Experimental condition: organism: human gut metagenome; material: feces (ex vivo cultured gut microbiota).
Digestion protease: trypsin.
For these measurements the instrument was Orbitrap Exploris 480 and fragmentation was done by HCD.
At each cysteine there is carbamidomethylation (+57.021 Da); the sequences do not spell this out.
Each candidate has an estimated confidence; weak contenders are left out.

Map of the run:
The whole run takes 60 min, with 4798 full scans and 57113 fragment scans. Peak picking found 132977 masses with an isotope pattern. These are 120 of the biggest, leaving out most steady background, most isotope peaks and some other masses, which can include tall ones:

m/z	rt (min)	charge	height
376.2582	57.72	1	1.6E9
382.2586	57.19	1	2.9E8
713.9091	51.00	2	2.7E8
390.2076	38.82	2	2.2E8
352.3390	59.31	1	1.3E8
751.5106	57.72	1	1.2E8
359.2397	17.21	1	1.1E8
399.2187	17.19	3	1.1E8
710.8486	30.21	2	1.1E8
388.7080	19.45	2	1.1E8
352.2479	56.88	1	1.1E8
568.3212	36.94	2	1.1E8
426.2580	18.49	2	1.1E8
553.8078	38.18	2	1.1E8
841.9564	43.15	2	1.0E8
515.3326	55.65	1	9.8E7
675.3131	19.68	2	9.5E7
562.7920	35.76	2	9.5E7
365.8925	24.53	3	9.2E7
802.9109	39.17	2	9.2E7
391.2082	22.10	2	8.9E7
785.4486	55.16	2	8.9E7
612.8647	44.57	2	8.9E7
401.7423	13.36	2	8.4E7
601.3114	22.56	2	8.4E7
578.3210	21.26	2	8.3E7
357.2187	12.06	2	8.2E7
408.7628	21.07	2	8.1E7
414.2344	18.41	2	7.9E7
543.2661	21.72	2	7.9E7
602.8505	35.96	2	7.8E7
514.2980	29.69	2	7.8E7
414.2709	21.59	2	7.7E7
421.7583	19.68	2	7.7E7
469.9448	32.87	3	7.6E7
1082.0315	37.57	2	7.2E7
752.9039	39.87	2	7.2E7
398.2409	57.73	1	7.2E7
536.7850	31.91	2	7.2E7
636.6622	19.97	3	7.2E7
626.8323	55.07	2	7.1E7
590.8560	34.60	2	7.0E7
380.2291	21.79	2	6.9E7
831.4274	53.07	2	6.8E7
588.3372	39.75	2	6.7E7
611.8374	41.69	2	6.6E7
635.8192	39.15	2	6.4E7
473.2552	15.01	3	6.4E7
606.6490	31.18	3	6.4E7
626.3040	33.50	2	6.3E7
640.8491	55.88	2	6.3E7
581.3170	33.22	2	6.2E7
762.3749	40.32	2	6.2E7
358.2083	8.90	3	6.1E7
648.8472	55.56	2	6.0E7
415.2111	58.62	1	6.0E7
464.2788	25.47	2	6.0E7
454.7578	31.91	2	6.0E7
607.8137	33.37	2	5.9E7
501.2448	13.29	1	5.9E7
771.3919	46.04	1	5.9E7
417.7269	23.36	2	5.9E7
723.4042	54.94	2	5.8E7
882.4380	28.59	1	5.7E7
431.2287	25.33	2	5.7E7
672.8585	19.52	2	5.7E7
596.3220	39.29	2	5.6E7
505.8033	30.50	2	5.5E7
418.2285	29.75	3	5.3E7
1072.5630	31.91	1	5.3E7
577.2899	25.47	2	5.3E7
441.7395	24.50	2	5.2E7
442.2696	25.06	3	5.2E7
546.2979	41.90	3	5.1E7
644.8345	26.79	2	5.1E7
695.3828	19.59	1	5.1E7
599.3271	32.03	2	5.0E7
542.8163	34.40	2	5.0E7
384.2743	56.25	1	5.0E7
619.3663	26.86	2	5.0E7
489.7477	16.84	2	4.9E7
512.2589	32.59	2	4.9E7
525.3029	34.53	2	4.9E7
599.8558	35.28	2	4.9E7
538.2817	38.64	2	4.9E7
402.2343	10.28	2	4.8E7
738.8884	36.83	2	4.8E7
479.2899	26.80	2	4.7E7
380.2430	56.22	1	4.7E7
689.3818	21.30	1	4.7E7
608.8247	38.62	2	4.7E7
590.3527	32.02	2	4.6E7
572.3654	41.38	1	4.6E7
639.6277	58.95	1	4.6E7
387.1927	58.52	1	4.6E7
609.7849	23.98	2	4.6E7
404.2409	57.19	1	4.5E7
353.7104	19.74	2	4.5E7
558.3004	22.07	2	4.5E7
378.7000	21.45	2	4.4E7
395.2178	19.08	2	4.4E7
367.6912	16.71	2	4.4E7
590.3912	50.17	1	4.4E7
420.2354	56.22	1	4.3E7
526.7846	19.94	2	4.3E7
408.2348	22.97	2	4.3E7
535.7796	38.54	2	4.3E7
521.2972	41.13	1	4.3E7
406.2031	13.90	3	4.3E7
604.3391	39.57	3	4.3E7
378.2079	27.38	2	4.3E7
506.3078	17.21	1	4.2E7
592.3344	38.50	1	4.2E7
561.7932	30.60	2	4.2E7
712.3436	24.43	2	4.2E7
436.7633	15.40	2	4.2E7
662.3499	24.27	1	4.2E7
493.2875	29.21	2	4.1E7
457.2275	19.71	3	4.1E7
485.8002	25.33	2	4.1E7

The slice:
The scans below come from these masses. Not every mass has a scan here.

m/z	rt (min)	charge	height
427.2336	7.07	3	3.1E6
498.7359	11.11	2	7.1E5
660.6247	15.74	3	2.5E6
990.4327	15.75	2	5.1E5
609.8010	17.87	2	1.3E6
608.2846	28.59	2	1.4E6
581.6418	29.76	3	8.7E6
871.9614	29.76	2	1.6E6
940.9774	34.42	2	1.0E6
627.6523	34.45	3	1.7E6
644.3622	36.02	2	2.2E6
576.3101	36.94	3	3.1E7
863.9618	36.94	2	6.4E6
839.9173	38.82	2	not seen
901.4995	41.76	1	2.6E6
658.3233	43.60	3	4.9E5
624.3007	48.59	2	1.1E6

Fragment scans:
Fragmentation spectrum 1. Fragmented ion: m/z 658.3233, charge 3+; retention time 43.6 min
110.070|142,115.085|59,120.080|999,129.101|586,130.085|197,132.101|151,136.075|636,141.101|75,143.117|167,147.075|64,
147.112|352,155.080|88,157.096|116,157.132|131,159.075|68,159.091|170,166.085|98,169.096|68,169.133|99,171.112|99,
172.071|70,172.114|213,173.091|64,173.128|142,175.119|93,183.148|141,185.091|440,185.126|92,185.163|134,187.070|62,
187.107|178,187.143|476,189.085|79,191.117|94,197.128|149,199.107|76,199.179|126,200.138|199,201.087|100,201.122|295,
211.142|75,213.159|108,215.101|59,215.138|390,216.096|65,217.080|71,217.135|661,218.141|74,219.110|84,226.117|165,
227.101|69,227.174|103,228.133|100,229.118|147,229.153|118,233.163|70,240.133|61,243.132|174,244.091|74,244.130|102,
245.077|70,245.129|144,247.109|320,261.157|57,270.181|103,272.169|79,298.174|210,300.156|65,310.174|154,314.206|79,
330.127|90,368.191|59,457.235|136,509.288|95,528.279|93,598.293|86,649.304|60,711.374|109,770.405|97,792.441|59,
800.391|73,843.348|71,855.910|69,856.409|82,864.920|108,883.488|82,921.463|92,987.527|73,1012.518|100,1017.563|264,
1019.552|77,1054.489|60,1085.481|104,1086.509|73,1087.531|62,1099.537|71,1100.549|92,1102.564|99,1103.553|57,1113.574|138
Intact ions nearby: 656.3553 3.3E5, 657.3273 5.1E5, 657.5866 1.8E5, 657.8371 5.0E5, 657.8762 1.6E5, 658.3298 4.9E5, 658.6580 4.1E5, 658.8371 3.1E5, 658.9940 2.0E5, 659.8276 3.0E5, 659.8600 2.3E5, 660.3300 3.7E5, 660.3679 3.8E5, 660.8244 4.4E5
Assigned peaks:
mz,ion
147.112,y1 +K
310.174,y2 +Y
457.235,y3 +F
528.279,y4 +A
770.405,y6 +IE
883.488,y7 +L
1012.518,y8 +E
1113.574,y9 +T
800.391,y13²⁺
864.920,y14²⁺ +E
921.463,y15²⁺ +L
245.129,b2 +ML
129.101,y1-H2O
130.085,y1-NH3
147.075,y2-NH3²⁺
855.910,y14-H2O²⁺
856.409,y14-NH3²⁺
843.348,b7-NH3
217.135,a2
120.080,imm(F)
136.075,imm(Y)
218.141,a2 isotope
First choice: MLENEDKTELIEAFYK
Match confidence: 99%

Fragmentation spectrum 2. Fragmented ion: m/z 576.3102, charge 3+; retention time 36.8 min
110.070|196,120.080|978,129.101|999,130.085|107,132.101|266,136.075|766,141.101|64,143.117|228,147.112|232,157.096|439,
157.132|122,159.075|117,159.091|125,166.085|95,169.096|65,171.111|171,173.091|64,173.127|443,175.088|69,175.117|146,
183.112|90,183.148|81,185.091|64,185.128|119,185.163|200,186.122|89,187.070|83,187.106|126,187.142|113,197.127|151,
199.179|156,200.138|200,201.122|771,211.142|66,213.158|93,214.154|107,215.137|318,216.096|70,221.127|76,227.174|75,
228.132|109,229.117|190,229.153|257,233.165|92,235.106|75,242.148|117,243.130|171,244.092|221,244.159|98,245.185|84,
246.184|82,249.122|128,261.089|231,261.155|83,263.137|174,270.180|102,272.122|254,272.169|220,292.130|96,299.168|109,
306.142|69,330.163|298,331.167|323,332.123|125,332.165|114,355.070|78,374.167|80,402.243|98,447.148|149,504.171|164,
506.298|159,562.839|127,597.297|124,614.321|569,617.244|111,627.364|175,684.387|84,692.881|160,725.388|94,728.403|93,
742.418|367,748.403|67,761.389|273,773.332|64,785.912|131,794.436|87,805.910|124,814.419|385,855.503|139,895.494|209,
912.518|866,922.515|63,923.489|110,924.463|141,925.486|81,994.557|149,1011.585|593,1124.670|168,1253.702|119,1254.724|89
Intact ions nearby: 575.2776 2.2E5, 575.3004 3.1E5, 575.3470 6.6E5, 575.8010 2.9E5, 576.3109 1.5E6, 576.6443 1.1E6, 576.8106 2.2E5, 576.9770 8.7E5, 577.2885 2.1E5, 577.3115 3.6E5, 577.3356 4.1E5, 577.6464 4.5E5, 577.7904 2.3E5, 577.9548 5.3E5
Assigned peaks:
mz,ion
402.243,y3 +RLN
614.321,y5 +PD
742.418,y6 +K
855.503,y7 +I
912.518,y8 +G
1011.585,y9 +V
506.298,y9²⁺
1124.670,y10 +I
562.839,y10²⁺
1253.702,y11 +E
627.364,y11²⁺
692.881,y12²⁺ +M
728.403,y13²⁺ +A
785.912,y14²⁺ +D
814.419,y15²⁺ +G
157.096,b2 +VG
272.122,b3 +D
228.132,y2-H2O
229.117,y2-NH3
597.297,y5-NH3
725.388,y6-NH3
895.494,y8-NH3
994.557,y9-NH3
805.910,y15-NH3²⁺
129.101,a2
244.092,internal-GDA
270.180,internal-IVG
332.123,internal-AME
447.148,internal-DAME
First choice: VGDAMEIVGIKPDRLN
Match confidence: 99%

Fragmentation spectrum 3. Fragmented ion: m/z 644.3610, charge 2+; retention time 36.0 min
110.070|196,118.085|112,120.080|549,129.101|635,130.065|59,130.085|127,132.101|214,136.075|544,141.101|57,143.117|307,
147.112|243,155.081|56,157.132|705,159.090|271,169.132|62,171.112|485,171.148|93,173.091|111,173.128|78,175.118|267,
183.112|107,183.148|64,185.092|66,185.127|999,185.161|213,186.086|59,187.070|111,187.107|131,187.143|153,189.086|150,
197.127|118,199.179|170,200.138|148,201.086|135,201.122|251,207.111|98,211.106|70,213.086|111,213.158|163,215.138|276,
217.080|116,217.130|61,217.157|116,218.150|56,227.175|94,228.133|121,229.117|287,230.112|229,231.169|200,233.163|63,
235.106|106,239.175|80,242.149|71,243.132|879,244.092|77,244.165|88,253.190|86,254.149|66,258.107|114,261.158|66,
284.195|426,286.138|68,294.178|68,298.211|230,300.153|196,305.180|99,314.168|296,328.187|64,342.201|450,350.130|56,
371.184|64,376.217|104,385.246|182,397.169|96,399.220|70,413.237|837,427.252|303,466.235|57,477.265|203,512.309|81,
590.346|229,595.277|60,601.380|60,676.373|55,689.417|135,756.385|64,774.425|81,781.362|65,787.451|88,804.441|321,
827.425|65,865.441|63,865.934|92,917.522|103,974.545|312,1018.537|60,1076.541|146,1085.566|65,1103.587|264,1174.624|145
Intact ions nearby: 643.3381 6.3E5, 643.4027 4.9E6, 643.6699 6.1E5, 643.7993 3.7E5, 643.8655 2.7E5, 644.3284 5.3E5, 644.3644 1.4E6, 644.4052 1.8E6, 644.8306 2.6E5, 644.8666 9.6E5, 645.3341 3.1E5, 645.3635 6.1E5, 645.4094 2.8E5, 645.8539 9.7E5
Assigned peaks:
mz,ion
147.112,y1 +K
218.150,y2 +A
305.180,y3 +S
376.217,y4 +A
477.265,y5 +T
590.346,y6 +L
689.417,y7 +V
804.441,y8 +D
917.522,y9 +L
974.545,y10 +G
1103.587,y11 +E
1174.624,y12 +A
185.127,b2 +LA
314.168,b3 +E
129.101,y1-H2O
130.085,y1-NH3
200.138,y2-H2O
201.122,y2-NH3
157.132,a2
230.112,internal-ASA
258.107,internal-AEG
286.138,internal-GLD
300.153,internal-EGL
328.187,internal-LDV
First choice: LAEGLDVLTASAK
Match confidence: 99%

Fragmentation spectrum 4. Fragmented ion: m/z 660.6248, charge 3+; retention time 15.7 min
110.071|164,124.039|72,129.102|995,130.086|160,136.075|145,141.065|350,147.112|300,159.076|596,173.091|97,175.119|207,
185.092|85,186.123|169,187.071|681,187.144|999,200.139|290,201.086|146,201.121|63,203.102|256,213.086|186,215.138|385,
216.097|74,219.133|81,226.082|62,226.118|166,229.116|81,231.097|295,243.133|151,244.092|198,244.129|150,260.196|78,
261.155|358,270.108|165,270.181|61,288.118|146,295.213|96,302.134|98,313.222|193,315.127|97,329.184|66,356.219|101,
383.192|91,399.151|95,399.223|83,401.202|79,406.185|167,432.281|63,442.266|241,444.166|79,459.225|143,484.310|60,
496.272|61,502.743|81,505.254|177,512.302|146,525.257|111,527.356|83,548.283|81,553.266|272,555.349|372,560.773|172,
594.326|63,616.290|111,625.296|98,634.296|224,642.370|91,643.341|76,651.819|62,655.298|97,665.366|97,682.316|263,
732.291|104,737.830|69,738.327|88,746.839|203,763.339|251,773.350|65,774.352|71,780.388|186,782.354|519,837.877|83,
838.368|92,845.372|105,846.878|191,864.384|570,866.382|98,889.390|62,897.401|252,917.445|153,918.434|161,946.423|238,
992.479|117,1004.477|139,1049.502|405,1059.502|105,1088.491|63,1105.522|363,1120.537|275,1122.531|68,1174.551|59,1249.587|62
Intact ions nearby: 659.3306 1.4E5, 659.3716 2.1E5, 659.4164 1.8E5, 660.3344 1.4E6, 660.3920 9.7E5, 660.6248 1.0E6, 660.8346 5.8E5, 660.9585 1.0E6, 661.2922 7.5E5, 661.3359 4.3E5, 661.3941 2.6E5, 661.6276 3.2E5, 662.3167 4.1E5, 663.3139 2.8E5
Assigned peaks:
mz,ion
175.119,y1 +R
406.185,y3 +CA
505.254,y4 +V
634.296,y5 +E
763.339,y6 +E
864.384,y7 +T
992.479,y8 +K
1049.502,y9 +G
525.257,y9²⁺
1120.537,y10 +A
560.773,y10²⁺
1249.587,y11 +E
625.296,y11²⁺
682.316,y12²⁺ +N
746.839,y13²⁺ +E
782.354,y14²⁺ +A
846.878,y15²⁺ +E
897.401,y16²⁺ +T
187.071,b2 +GE
288.118,b3 +T
616.290,y5-H2O
737.830,y13-H2O²⁺
738.327,y13-NH3²⁺
773.350,y14-H2O²⁺
837.877,y15-H2O²⁺
838.368,y15-NH3²⁺
270.108,b3-H2O
399.151,b4-H2O
159.076,a2
302.134,internal-TEA
315.127,internal-AEN
First choice: GETEAENEAGKTEEVCAR
Match confidence: 99%

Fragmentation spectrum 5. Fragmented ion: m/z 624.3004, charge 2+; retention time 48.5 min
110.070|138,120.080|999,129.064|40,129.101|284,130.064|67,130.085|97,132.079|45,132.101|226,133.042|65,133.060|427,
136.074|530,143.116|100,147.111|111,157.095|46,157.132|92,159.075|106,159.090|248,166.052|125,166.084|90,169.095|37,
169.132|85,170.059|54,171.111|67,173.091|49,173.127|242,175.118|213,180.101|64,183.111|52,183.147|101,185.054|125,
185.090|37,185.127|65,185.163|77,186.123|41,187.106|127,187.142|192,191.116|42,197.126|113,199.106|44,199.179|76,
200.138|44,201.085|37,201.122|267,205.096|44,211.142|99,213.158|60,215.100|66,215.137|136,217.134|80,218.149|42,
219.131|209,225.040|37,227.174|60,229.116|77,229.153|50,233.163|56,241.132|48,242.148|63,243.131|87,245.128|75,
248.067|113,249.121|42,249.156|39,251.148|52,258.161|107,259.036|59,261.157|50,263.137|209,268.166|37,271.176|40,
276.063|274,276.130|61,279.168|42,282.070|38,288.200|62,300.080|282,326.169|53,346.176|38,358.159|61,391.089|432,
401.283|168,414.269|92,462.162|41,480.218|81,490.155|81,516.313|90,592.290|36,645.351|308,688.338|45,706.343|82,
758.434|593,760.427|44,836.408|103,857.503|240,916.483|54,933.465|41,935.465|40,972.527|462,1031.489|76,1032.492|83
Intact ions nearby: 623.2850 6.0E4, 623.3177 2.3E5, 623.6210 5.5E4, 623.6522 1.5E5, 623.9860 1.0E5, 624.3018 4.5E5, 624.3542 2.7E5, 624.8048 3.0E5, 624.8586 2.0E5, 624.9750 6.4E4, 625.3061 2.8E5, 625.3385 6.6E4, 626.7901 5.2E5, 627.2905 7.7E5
Assigned peaks:
mz,ion
175.118,y1 +R
288.200,y2 +L
401.283,y3 +I
516.313,y4 +D
645.351,y5 +E
758.434,y6 +I
857.503,y7 +V
972.527,y8 +D
276.063,b2 +DC
391.089,b3 +D
490.155,b4 +V
271.176,y2-NH3
248.067,a2
462.162,a4
358.159,internal-IED
133.042,imm(C(cam))
First choice: DCDVIEDILR
Match confidence: 99%

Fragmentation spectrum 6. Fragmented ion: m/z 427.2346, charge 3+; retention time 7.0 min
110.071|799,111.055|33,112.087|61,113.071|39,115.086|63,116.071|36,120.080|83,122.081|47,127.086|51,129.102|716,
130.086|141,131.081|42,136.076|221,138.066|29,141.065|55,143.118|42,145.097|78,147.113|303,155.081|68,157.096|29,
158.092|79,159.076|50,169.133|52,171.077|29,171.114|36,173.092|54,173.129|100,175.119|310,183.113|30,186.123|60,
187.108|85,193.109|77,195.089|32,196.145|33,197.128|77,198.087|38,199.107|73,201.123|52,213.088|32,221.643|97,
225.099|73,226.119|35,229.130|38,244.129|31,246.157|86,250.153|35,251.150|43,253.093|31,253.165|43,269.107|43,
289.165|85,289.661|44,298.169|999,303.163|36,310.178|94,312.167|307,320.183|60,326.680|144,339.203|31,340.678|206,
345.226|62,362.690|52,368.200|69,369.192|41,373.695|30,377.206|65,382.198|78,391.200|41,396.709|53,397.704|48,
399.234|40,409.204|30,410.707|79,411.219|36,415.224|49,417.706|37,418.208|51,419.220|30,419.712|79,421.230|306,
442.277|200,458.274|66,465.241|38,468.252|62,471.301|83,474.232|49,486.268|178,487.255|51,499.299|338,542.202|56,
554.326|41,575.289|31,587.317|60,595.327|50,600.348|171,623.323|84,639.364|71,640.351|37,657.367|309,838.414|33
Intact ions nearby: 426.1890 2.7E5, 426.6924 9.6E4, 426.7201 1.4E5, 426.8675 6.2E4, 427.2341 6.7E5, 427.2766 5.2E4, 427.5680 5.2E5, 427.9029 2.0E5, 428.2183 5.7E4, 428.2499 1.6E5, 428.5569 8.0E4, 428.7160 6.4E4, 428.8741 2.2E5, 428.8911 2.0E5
Assigned peaks:
mz,ion
175.119,y1 +R
246.157,y2 +A
345.226,y3 +V
442.277,y4 +P
221.643,y4²⁺
499.299,y5 +G
250.153,y5²⁺
600.348,y6 +T
657.367,y7 +G
399.234,b3 +LRE
486.268,b4 +S
623.323,b5 +H
312.167,b5²⁺
340.678,b6²⁺ +G
391.200,b7²⁺ +T
838.414,b8 +G
419.712,b8²⁺
158.092,y1-NH3
229.130,y2-NH3
639.364,y7-H2O
320.183,y7-H2O²⁺
575.289,y11-NH3²⁺
253.165,b2-NH3
127.086,b2-NH3²⁺
468.252,b4-H2O
303.163,b5-H2O²⁺
382.198,b7-H2O²⁺
410.707,b8-H2O²⁺
458.274,a4
595.327,a5
421.230,parent-H2O³⁺
640.351,parent²⁺
131.081,internal-GT-CO
141.065,internal-GT-H2O
143.118,internal-VA-CO
155.081,internal-GP
159.076,internal-GT
169.133,internal-PV-CO
171.114,internal-VA
195.089,internal-HG
197.128,internal-PV
225.099,internal-SH
110.071,imm(H)
112.087,imm(R-NH3)
First choice: LRESHGTGPVAR
Match confidence: 99%

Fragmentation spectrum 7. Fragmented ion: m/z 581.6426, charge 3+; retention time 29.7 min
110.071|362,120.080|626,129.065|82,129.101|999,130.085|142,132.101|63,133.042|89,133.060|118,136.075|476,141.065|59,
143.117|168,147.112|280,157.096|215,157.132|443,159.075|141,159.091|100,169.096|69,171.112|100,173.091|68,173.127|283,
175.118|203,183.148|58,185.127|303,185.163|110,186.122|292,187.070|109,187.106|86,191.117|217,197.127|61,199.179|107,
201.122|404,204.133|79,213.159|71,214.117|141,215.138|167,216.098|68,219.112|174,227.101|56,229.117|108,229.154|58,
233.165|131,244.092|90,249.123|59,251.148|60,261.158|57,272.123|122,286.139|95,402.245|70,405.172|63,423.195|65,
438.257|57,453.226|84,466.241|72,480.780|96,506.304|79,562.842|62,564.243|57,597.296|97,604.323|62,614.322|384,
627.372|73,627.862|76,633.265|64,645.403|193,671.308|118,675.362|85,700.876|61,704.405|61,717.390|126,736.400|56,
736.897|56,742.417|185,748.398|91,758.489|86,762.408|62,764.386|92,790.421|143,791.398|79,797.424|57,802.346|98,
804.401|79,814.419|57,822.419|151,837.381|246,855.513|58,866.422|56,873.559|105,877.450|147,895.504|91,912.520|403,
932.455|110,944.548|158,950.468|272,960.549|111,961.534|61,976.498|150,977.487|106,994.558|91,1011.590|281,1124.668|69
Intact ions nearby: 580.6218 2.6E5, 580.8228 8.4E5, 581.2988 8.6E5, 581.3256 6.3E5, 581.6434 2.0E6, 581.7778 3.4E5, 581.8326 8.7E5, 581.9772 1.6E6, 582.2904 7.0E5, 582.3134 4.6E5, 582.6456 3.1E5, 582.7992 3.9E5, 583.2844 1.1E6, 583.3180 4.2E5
Against scan 2, the neutral mass is about 16.00 Da heavier. Shared peaks include that scan's y3, y5, y6, y8, y9, y9²⁺, y10 and y10²⁺. Moved by the same mass, divided by the ion's charge: scan 2's y12²⁺ to 700.876, y13²⁺ to 736.400, y15²⁺ to 822.419.
Assigned peaks:
mz,ion
133.060,y1 +N
402.245,y3 +RL
614.322,y5 +PD
742.417,y6 +K
912.520,y8 +GI
1011.590,y9 +V
506.304,y9²⁺
1124.668,y10 +I
562.842,y10²⁺
700.876,y12²⁺ +M[Oxidation]E
736.400,y13²⁺ +A
822.419,y15²⁺ +GD
157.096,b2 +VG
272.123,b3 +D
229.117,y2-NH3
597.296,y5-NH3
895.504,y8-NH3
994.558,y9-NH3
790.421,y15-CH4SO²⁺
797.424,b15-NH3²⁺
129.101,a2
244.092,internal-GDA
736.897,y13²⁺ isotope
First choice: VGDAM[Oxidation]EIVGIKPDRLN
Match confidence: 99%

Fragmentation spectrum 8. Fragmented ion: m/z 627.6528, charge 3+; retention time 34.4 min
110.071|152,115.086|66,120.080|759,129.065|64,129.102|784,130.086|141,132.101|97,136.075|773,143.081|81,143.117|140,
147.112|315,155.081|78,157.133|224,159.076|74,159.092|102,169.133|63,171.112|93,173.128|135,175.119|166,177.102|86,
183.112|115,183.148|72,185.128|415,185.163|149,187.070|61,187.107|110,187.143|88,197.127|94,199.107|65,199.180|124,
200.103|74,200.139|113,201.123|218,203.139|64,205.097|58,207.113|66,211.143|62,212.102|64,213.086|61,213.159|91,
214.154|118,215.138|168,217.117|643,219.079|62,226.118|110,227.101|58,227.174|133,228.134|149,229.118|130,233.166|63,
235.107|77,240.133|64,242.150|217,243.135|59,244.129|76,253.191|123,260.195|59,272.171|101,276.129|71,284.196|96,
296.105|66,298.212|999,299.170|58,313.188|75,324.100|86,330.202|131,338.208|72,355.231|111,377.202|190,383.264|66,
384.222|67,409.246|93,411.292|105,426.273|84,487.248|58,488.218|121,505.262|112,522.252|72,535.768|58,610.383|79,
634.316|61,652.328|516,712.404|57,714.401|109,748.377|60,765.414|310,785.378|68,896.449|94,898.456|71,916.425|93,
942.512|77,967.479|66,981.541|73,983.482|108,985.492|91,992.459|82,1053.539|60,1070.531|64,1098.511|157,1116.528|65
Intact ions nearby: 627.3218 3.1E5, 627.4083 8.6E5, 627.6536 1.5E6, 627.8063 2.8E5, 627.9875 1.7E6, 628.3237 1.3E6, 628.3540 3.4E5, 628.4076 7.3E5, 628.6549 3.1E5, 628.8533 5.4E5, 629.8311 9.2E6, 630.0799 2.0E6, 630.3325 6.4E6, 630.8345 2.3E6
Assigned peaks:
mz,ion
147.112,y1 +K
377.202,y3 +TE
505.262,y4 +Q
652.328,y5 +F
765.414,y6 +I
896.449,y7 +M
983.482,y8 +S
1098.511,y9 +D
229.118,b2 +ID
712.404,b6
898.456,b8 +AD
985.492,b9 +S
1116.528,b10 +M
129.102,y1-H2O
130.086,y1-NH3
487.248,y4-H2O
244.129,y4-H2O²⁺
634.316,y5-H2O
967.479,b9-H2O
201.123,a2
120.080,imm(F)
First choice: IDKLNQADSMIFQTEK
Match confidence: 99%

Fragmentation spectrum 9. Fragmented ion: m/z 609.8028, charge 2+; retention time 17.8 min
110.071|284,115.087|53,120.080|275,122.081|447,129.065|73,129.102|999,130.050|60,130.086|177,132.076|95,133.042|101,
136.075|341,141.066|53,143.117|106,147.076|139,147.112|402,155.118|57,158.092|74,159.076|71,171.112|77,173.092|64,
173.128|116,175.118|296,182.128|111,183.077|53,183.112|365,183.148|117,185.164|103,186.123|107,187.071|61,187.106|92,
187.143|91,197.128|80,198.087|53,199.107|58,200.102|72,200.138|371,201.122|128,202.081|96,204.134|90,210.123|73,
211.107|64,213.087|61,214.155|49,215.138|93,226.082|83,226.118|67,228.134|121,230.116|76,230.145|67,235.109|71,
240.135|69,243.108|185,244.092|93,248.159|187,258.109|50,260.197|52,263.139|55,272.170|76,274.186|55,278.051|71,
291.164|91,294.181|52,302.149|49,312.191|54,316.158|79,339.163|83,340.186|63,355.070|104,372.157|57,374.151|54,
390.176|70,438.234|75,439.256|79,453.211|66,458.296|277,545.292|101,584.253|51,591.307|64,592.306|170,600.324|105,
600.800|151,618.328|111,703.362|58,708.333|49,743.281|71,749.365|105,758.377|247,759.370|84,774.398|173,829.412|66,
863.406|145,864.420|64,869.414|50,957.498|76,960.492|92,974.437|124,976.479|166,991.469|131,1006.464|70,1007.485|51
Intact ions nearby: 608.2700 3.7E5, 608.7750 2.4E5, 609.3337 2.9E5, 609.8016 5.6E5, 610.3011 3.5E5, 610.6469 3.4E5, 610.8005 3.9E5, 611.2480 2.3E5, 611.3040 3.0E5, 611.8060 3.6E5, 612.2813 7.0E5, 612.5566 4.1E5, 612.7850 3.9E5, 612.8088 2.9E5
Assigned peaks:
mz,ion
147.112,y1 +K
248.159,y2 +T
458.296,y4 +PI
618.328,y5 +C
749.365,y6 +M
863.406,y7 +N
991.469,y8 +Q
228.134,b2 +QV
129.102,y1-H2O
130.086,y1-NH3
974.437,y8-NH3
210.123,b2-H2O
211.107,b2-NH3
339.163,b3-NH3
453.211,b4-NH3
584.253,b5-NH3
200.138,a2
600.800,parent-H2O²⁺
294.181,internal-PIT-H2O
312.191,internal-PIT
374.151,internal-QNM
133.042,imm(C(cam))
First choice: QVQNMCPITK
Match confidence: 99%

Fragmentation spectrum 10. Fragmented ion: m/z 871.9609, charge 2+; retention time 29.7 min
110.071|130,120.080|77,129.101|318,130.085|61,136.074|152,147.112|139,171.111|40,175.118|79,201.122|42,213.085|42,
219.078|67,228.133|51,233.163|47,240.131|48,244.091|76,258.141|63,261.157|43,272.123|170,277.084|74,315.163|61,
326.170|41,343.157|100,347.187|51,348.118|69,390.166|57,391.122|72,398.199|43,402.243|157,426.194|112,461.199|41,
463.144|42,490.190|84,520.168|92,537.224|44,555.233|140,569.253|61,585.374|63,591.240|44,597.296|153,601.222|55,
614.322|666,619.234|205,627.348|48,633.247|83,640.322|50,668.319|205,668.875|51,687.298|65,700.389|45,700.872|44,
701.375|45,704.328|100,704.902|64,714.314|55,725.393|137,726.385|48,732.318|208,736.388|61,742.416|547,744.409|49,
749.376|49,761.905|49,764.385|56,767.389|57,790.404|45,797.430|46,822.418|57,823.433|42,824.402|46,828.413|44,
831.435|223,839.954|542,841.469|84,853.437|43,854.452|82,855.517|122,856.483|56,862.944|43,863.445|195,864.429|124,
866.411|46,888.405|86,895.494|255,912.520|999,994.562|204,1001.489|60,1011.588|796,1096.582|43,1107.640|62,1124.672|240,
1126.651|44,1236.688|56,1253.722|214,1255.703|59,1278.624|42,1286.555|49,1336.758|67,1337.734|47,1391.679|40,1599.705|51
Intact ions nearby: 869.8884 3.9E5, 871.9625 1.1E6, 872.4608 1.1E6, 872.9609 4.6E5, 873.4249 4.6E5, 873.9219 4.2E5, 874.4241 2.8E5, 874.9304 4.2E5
The same neutral mass as scan 7, in a different charge state and at about the same time. Recurring here: scan 7's y5, y6, y8, y9, y10, y12²⁺, y13²⁺ and y15²⁺.
Assigned peaks:
mz,ion
402.243,y3 +RLN
614.322,y5 +PD
742.416,y6 +K
912.520,y8 +GI
1011.588,y9 +V
1124.672,y10 +I
1253.722,y11 +E
700.872,y12²⁺ +M[Oxidation]
736.388,y13²⁺ +A
822.418,y15²⁺ +GD
272.123,b3 +VGD
343.157,b4 +A
490.190,b5 +M[Oxidation]
619.234,b6 +E
732.318,b7 +I
888.405,b9 +VG
1001.489,b10 +I
749.376,b14²⁺
228.133,y2-H2O
597.296,y5-NH3
725.393,y6-NH3
895.494,y8-NH3
994.562,y9-NH3
1107.640,y10-NH3
1236.688,y11-NH3
668.875,y12-CH4SO²⁺
426.194,b5-CH4SO
555.233,b6-CH4SO
601.222,b6-H2O
668.319,b7-CH4SO
714.314,b7-H2O
767.389,b8-CH4SO
129.101,a2
315.163,a4
591.240,a6
704.328,a7
839.954,parent-CH4SO²⁺
862.944,parent-H2O²⁺
863.445,parent-NH3²⁺
171.111,internal-GI
213.085,internal-PD
219.078,internal-AM[Oxidation]
244.091,internal-GDA
277.084,internal-M[Oxidation]E
348.118,internal-AM[Oxidation]E
390.166,internal-M[Oxidation]EI
391.122,internal-GDAM[Oxidation]
461.199,internal-AM[Oxidation]EI
463.144,internal-DAM[Oxidation]E
701.375,y12²⁺ isotope
First choice: VGDAM[Oxidation]EIVGIKPDRLN
Match confidence: 99%

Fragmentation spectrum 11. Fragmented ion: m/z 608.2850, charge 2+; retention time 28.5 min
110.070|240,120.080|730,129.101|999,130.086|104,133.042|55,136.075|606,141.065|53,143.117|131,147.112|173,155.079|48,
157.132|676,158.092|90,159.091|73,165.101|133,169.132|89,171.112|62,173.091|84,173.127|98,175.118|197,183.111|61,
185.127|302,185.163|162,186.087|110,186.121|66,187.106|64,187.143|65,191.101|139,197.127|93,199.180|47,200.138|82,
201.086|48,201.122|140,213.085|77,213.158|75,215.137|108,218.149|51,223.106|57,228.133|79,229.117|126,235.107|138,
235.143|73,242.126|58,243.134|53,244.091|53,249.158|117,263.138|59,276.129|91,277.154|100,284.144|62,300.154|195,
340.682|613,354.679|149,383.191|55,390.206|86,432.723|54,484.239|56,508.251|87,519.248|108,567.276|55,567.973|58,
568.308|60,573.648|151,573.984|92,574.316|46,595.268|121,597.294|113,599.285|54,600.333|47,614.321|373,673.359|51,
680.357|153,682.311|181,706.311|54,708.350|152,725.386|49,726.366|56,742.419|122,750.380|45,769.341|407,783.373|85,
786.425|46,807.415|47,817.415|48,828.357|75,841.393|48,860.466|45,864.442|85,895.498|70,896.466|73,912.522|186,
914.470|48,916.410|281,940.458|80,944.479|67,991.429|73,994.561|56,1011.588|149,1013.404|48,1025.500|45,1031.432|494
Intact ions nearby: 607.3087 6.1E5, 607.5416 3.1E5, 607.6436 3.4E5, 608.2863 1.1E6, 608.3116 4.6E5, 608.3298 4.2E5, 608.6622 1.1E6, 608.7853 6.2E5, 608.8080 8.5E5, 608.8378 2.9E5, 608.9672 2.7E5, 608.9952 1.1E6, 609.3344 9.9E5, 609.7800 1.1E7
Assigned peaks:
mz,ion
175.118,y1 +R
390.206,y3 +QS
519.248,y4 +E
682.311,y5 +Y
769.341,y6 +S
916.410,y7 +F
1031.432,y8 +D
185.127,b2 +AL
300.154,b3 +D
158.092,y1-NH3
157.132,a2
120.080,imm(F)
136.075,imm(Y)
First choice: ALDFSYEQSR
Match confidence: 99%

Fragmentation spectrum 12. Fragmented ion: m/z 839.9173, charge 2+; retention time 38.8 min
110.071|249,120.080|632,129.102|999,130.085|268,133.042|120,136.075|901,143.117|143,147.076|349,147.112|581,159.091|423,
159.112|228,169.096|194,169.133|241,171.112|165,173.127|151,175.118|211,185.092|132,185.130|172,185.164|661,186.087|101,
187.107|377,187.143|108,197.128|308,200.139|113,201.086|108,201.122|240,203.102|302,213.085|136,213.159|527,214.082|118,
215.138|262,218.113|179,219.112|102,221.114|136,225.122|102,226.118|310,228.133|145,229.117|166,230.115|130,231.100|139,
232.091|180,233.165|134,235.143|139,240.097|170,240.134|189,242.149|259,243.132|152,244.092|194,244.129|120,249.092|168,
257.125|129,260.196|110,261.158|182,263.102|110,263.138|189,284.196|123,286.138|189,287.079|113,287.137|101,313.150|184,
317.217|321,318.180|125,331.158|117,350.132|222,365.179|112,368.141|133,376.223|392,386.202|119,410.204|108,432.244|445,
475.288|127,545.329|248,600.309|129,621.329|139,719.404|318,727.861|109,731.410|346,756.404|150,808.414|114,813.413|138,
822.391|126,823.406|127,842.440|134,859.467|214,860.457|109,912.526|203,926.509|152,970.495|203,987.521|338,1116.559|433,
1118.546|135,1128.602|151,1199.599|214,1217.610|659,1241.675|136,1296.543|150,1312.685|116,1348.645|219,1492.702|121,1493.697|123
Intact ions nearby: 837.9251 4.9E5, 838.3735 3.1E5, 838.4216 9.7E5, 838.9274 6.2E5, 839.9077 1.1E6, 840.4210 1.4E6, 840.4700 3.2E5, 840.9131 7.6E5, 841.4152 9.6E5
Assigned peaks:
mz,ion
147.112,y1 +K
260.196,y2 +I
317.217,y3 +G
432.244,y4 +D
545.329,y5 +I
731.410,y6 +W
859.467,y7 +Q
987.521,y8 +Q
1116.559,y9 +E
1217.610,y10 +T
1348.645,y11 +M
1492.702,y13 +GS
187.107,b2 +VS
244.129,b3 +G
331.158,b4 +S
129.102,y1-H2O
130.085,y1-NH3
842.440,y7-NH3
970.495,y8-NH3
1199.599,y10-H2O
600.309,y10-H2O²⁺
169.096,b2-H2O
226.118,b3-H2O
313.150,b4-H2O
159.112,a2
214.082,internal-SGS-H2O
232.091,internal-SGS
286.138,internal-IDG
159.091,imm(W)
1493.697,y13 isotope
First choice: VSGSMTEQQWIDGIK
Match confidence: 90%

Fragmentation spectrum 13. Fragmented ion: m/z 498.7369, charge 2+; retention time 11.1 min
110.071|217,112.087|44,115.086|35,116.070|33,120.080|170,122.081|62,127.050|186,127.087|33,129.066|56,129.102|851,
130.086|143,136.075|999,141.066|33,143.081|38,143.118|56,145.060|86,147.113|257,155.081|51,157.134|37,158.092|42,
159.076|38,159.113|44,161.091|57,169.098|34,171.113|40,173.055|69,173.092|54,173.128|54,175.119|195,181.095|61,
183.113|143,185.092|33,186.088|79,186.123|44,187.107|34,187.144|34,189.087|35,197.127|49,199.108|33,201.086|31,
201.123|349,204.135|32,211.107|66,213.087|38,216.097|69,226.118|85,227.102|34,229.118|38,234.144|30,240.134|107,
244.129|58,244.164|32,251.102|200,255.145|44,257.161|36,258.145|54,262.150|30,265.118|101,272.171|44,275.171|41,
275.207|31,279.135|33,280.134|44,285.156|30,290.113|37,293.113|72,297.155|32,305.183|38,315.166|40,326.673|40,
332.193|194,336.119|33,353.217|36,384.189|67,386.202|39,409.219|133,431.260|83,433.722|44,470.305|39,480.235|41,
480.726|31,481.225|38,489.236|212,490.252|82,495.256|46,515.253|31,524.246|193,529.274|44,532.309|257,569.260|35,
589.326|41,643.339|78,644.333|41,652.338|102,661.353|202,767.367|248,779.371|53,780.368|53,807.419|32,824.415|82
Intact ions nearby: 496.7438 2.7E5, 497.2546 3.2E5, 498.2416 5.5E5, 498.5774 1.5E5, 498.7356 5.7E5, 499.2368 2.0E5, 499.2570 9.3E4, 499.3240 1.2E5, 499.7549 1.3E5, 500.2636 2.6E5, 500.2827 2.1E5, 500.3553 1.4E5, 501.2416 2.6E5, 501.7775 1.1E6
Assigned peaks:
mz,ion
147.113,y1 +K
275.171,y2 +Q
332.193,y3 +G
431.260,y4 +V
532.309,y5 +T
661.353,y6 +E
824.415,y7 +Y
173.055,b2 +GD
336.119,b3 +Y
129.102,y1-H2O
130.086,y1-NH3
257.161,y2-H2O
258.145,y2-NH3
315.166,y3-NH3
643.339,y6-H2O
145.060,a2
285.156,internal-VGQ
386.202,internal-TVGQ
136.075,imm(Y)
First choice: GDYETVGQK
Match confidence: 98%

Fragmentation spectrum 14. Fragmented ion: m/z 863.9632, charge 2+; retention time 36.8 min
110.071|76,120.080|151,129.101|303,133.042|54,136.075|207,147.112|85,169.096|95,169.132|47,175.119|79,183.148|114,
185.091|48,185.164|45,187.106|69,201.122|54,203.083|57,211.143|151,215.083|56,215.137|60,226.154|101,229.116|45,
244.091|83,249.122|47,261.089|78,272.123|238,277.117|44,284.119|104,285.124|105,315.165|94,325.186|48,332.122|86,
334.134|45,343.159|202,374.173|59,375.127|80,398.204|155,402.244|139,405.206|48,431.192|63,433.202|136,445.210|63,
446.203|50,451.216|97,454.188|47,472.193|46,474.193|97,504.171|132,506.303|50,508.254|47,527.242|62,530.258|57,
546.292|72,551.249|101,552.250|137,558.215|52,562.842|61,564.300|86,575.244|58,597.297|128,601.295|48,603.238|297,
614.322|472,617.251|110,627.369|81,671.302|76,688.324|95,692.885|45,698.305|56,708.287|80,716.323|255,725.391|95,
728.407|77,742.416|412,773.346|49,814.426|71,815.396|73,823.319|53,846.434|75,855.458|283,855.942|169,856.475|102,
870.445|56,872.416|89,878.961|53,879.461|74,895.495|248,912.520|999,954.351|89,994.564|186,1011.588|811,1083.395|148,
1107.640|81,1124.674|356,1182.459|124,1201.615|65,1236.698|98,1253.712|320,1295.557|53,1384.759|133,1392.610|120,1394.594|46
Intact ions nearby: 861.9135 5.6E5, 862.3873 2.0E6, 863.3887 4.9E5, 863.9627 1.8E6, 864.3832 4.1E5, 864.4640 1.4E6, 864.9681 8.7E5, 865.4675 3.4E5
The same neutral mass as scan 2, at another charge and at about the same time. Shared peaks include that scan's y9²⁺, y10, y10²⁺, y11, y11²⁺, y12²⁺, y13²⁺ and y15²⁺.
Assigned peaks:
mz,ion
402.244,y3 +RLN
614.322,y5 +PD
742.416,y6 +K
912.520,y8 +GI
1011.588,y9 +V
506.303,y9²⁺
1124.674,y10 +I
562.842,y10²⁺
1253.712,y11 +E
627.369,y11²⁺
1384.759,y12 +M
692.885,y12²⁺
728.407,y13²⁺ +A
814.426,y15²⁺ +GD
272.123,b3 +VGD
343.159,b4 +A
474.193,b5 +M
603.238,b6 +E
716.323,b7 +I
815.396,b8 +V
872.416,b9 +G
229.116,y2-NH3
597.297,y5-NH3
725.391,y6-NH3
895.495,y8-NH3
994.564,y9-NH3
1107.640,y10-NH3
1236.698,y11-NH3
698.305,b7-H2O
129.101,a2
315.165,a4
446.203,a5
575.244,a6
855.458,parent-NH3²⁺
203.083,internal-AM
226.154,internal-KP
244.091,internal-GDA
261.089,internal-ME
374.173,internal-MEI
445.210,internal-AMEI
First choice: VGDAMEIVGIKPDRLN
Match confidence: 99%

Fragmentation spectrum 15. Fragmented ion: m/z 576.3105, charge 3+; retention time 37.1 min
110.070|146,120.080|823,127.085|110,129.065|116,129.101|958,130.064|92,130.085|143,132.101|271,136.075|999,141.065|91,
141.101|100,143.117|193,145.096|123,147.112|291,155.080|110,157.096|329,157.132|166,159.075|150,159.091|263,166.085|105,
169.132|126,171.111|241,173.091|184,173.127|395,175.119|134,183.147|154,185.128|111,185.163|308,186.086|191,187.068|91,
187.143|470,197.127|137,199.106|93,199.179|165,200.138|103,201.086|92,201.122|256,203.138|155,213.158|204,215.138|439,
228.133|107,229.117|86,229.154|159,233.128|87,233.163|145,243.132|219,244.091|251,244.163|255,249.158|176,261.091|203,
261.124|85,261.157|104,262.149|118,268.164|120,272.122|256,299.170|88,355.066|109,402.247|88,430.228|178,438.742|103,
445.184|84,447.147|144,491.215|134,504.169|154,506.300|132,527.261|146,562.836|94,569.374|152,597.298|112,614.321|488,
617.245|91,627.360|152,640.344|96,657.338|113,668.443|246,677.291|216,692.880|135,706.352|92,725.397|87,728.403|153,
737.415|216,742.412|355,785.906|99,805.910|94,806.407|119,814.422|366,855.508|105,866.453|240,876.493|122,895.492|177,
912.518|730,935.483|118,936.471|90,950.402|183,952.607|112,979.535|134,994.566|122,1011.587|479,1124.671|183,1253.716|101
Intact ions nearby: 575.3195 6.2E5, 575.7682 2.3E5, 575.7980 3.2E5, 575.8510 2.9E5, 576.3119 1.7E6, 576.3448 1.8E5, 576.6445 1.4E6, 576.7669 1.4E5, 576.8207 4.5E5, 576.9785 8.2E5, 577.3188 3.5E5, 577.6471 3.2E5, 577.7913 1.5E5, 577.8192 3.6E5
Same precursor as scan 2 and at about the same time. Recurring here: scan 2's y10, y10²⁺, y11, y11²⁺, y12²⁺, y13²⁺, y14²⁺ and y15²⁺.
Assigned peaks:
mz,ion
402.247,y3 +RLN
614.321,y5 +PD
742.412,y6 +K
855.508,y7 +I
912.518,y8 +G
1011.587,y9 +V
506.300,y9²⁺
1124.671,y10 +I
562.836,y10²⁺
1253.716,y11 +E
627.360,y11²⁺
692.880,y12²⁺ +M
728.403,y13²⁺ +A
785.906,y14²⁺ +D
814.422,y15²⁺ +G
157.096,b2 +VG
272.122,b3 +D
228.133,y2-H2O
229.117,y2-NH3
597.298,y5-NH3
725.397,y6-NH3
895.492,y8-NH3
994.566,y9-NH3
805.910,y15-NH3²⁺
129.101,a2
244.091,internal-GDA
806.407,y15-NH3²⁺ isotope
First choice: VGDAMEIVGIKPDRLN
Match confidence: 99%

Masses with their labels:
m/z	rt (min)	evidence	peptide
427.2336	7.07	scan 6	LRESHGTGPVAR
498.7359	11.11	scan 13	GDYETVGQK
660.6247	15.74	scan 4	GETEAENEAGKTEEVCAR
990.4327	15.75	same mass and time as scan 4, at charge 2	GETEAENEAGKTEEVCAR
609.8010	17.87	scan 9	QVQNMCPITK
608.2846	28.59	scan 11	ALDFSYEQSR
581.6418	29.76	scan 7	VGDAM[Oxidation]EIVGIKPDRLN
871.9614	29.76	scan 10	VGDAM[Oxidation]EIVGIKPDRLN
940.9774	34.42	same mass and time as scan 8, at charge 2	IDKLNQADSMIFQTEK
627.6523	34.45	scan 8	IDKLNQADSMIFQTEK
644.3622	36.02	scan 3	LAEGLDVLTASAK
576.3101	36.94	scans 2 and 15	VGDAMEIVGIKPDRLN
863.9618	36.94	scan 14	VGDAMEIVGIKPDRLN
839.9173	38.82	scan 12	VSGSMTEQQWIDGIK
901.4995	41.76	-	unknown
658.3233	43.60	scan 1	MLENEDKTELIEAFYK
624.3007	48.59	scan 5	DCDVIEDILR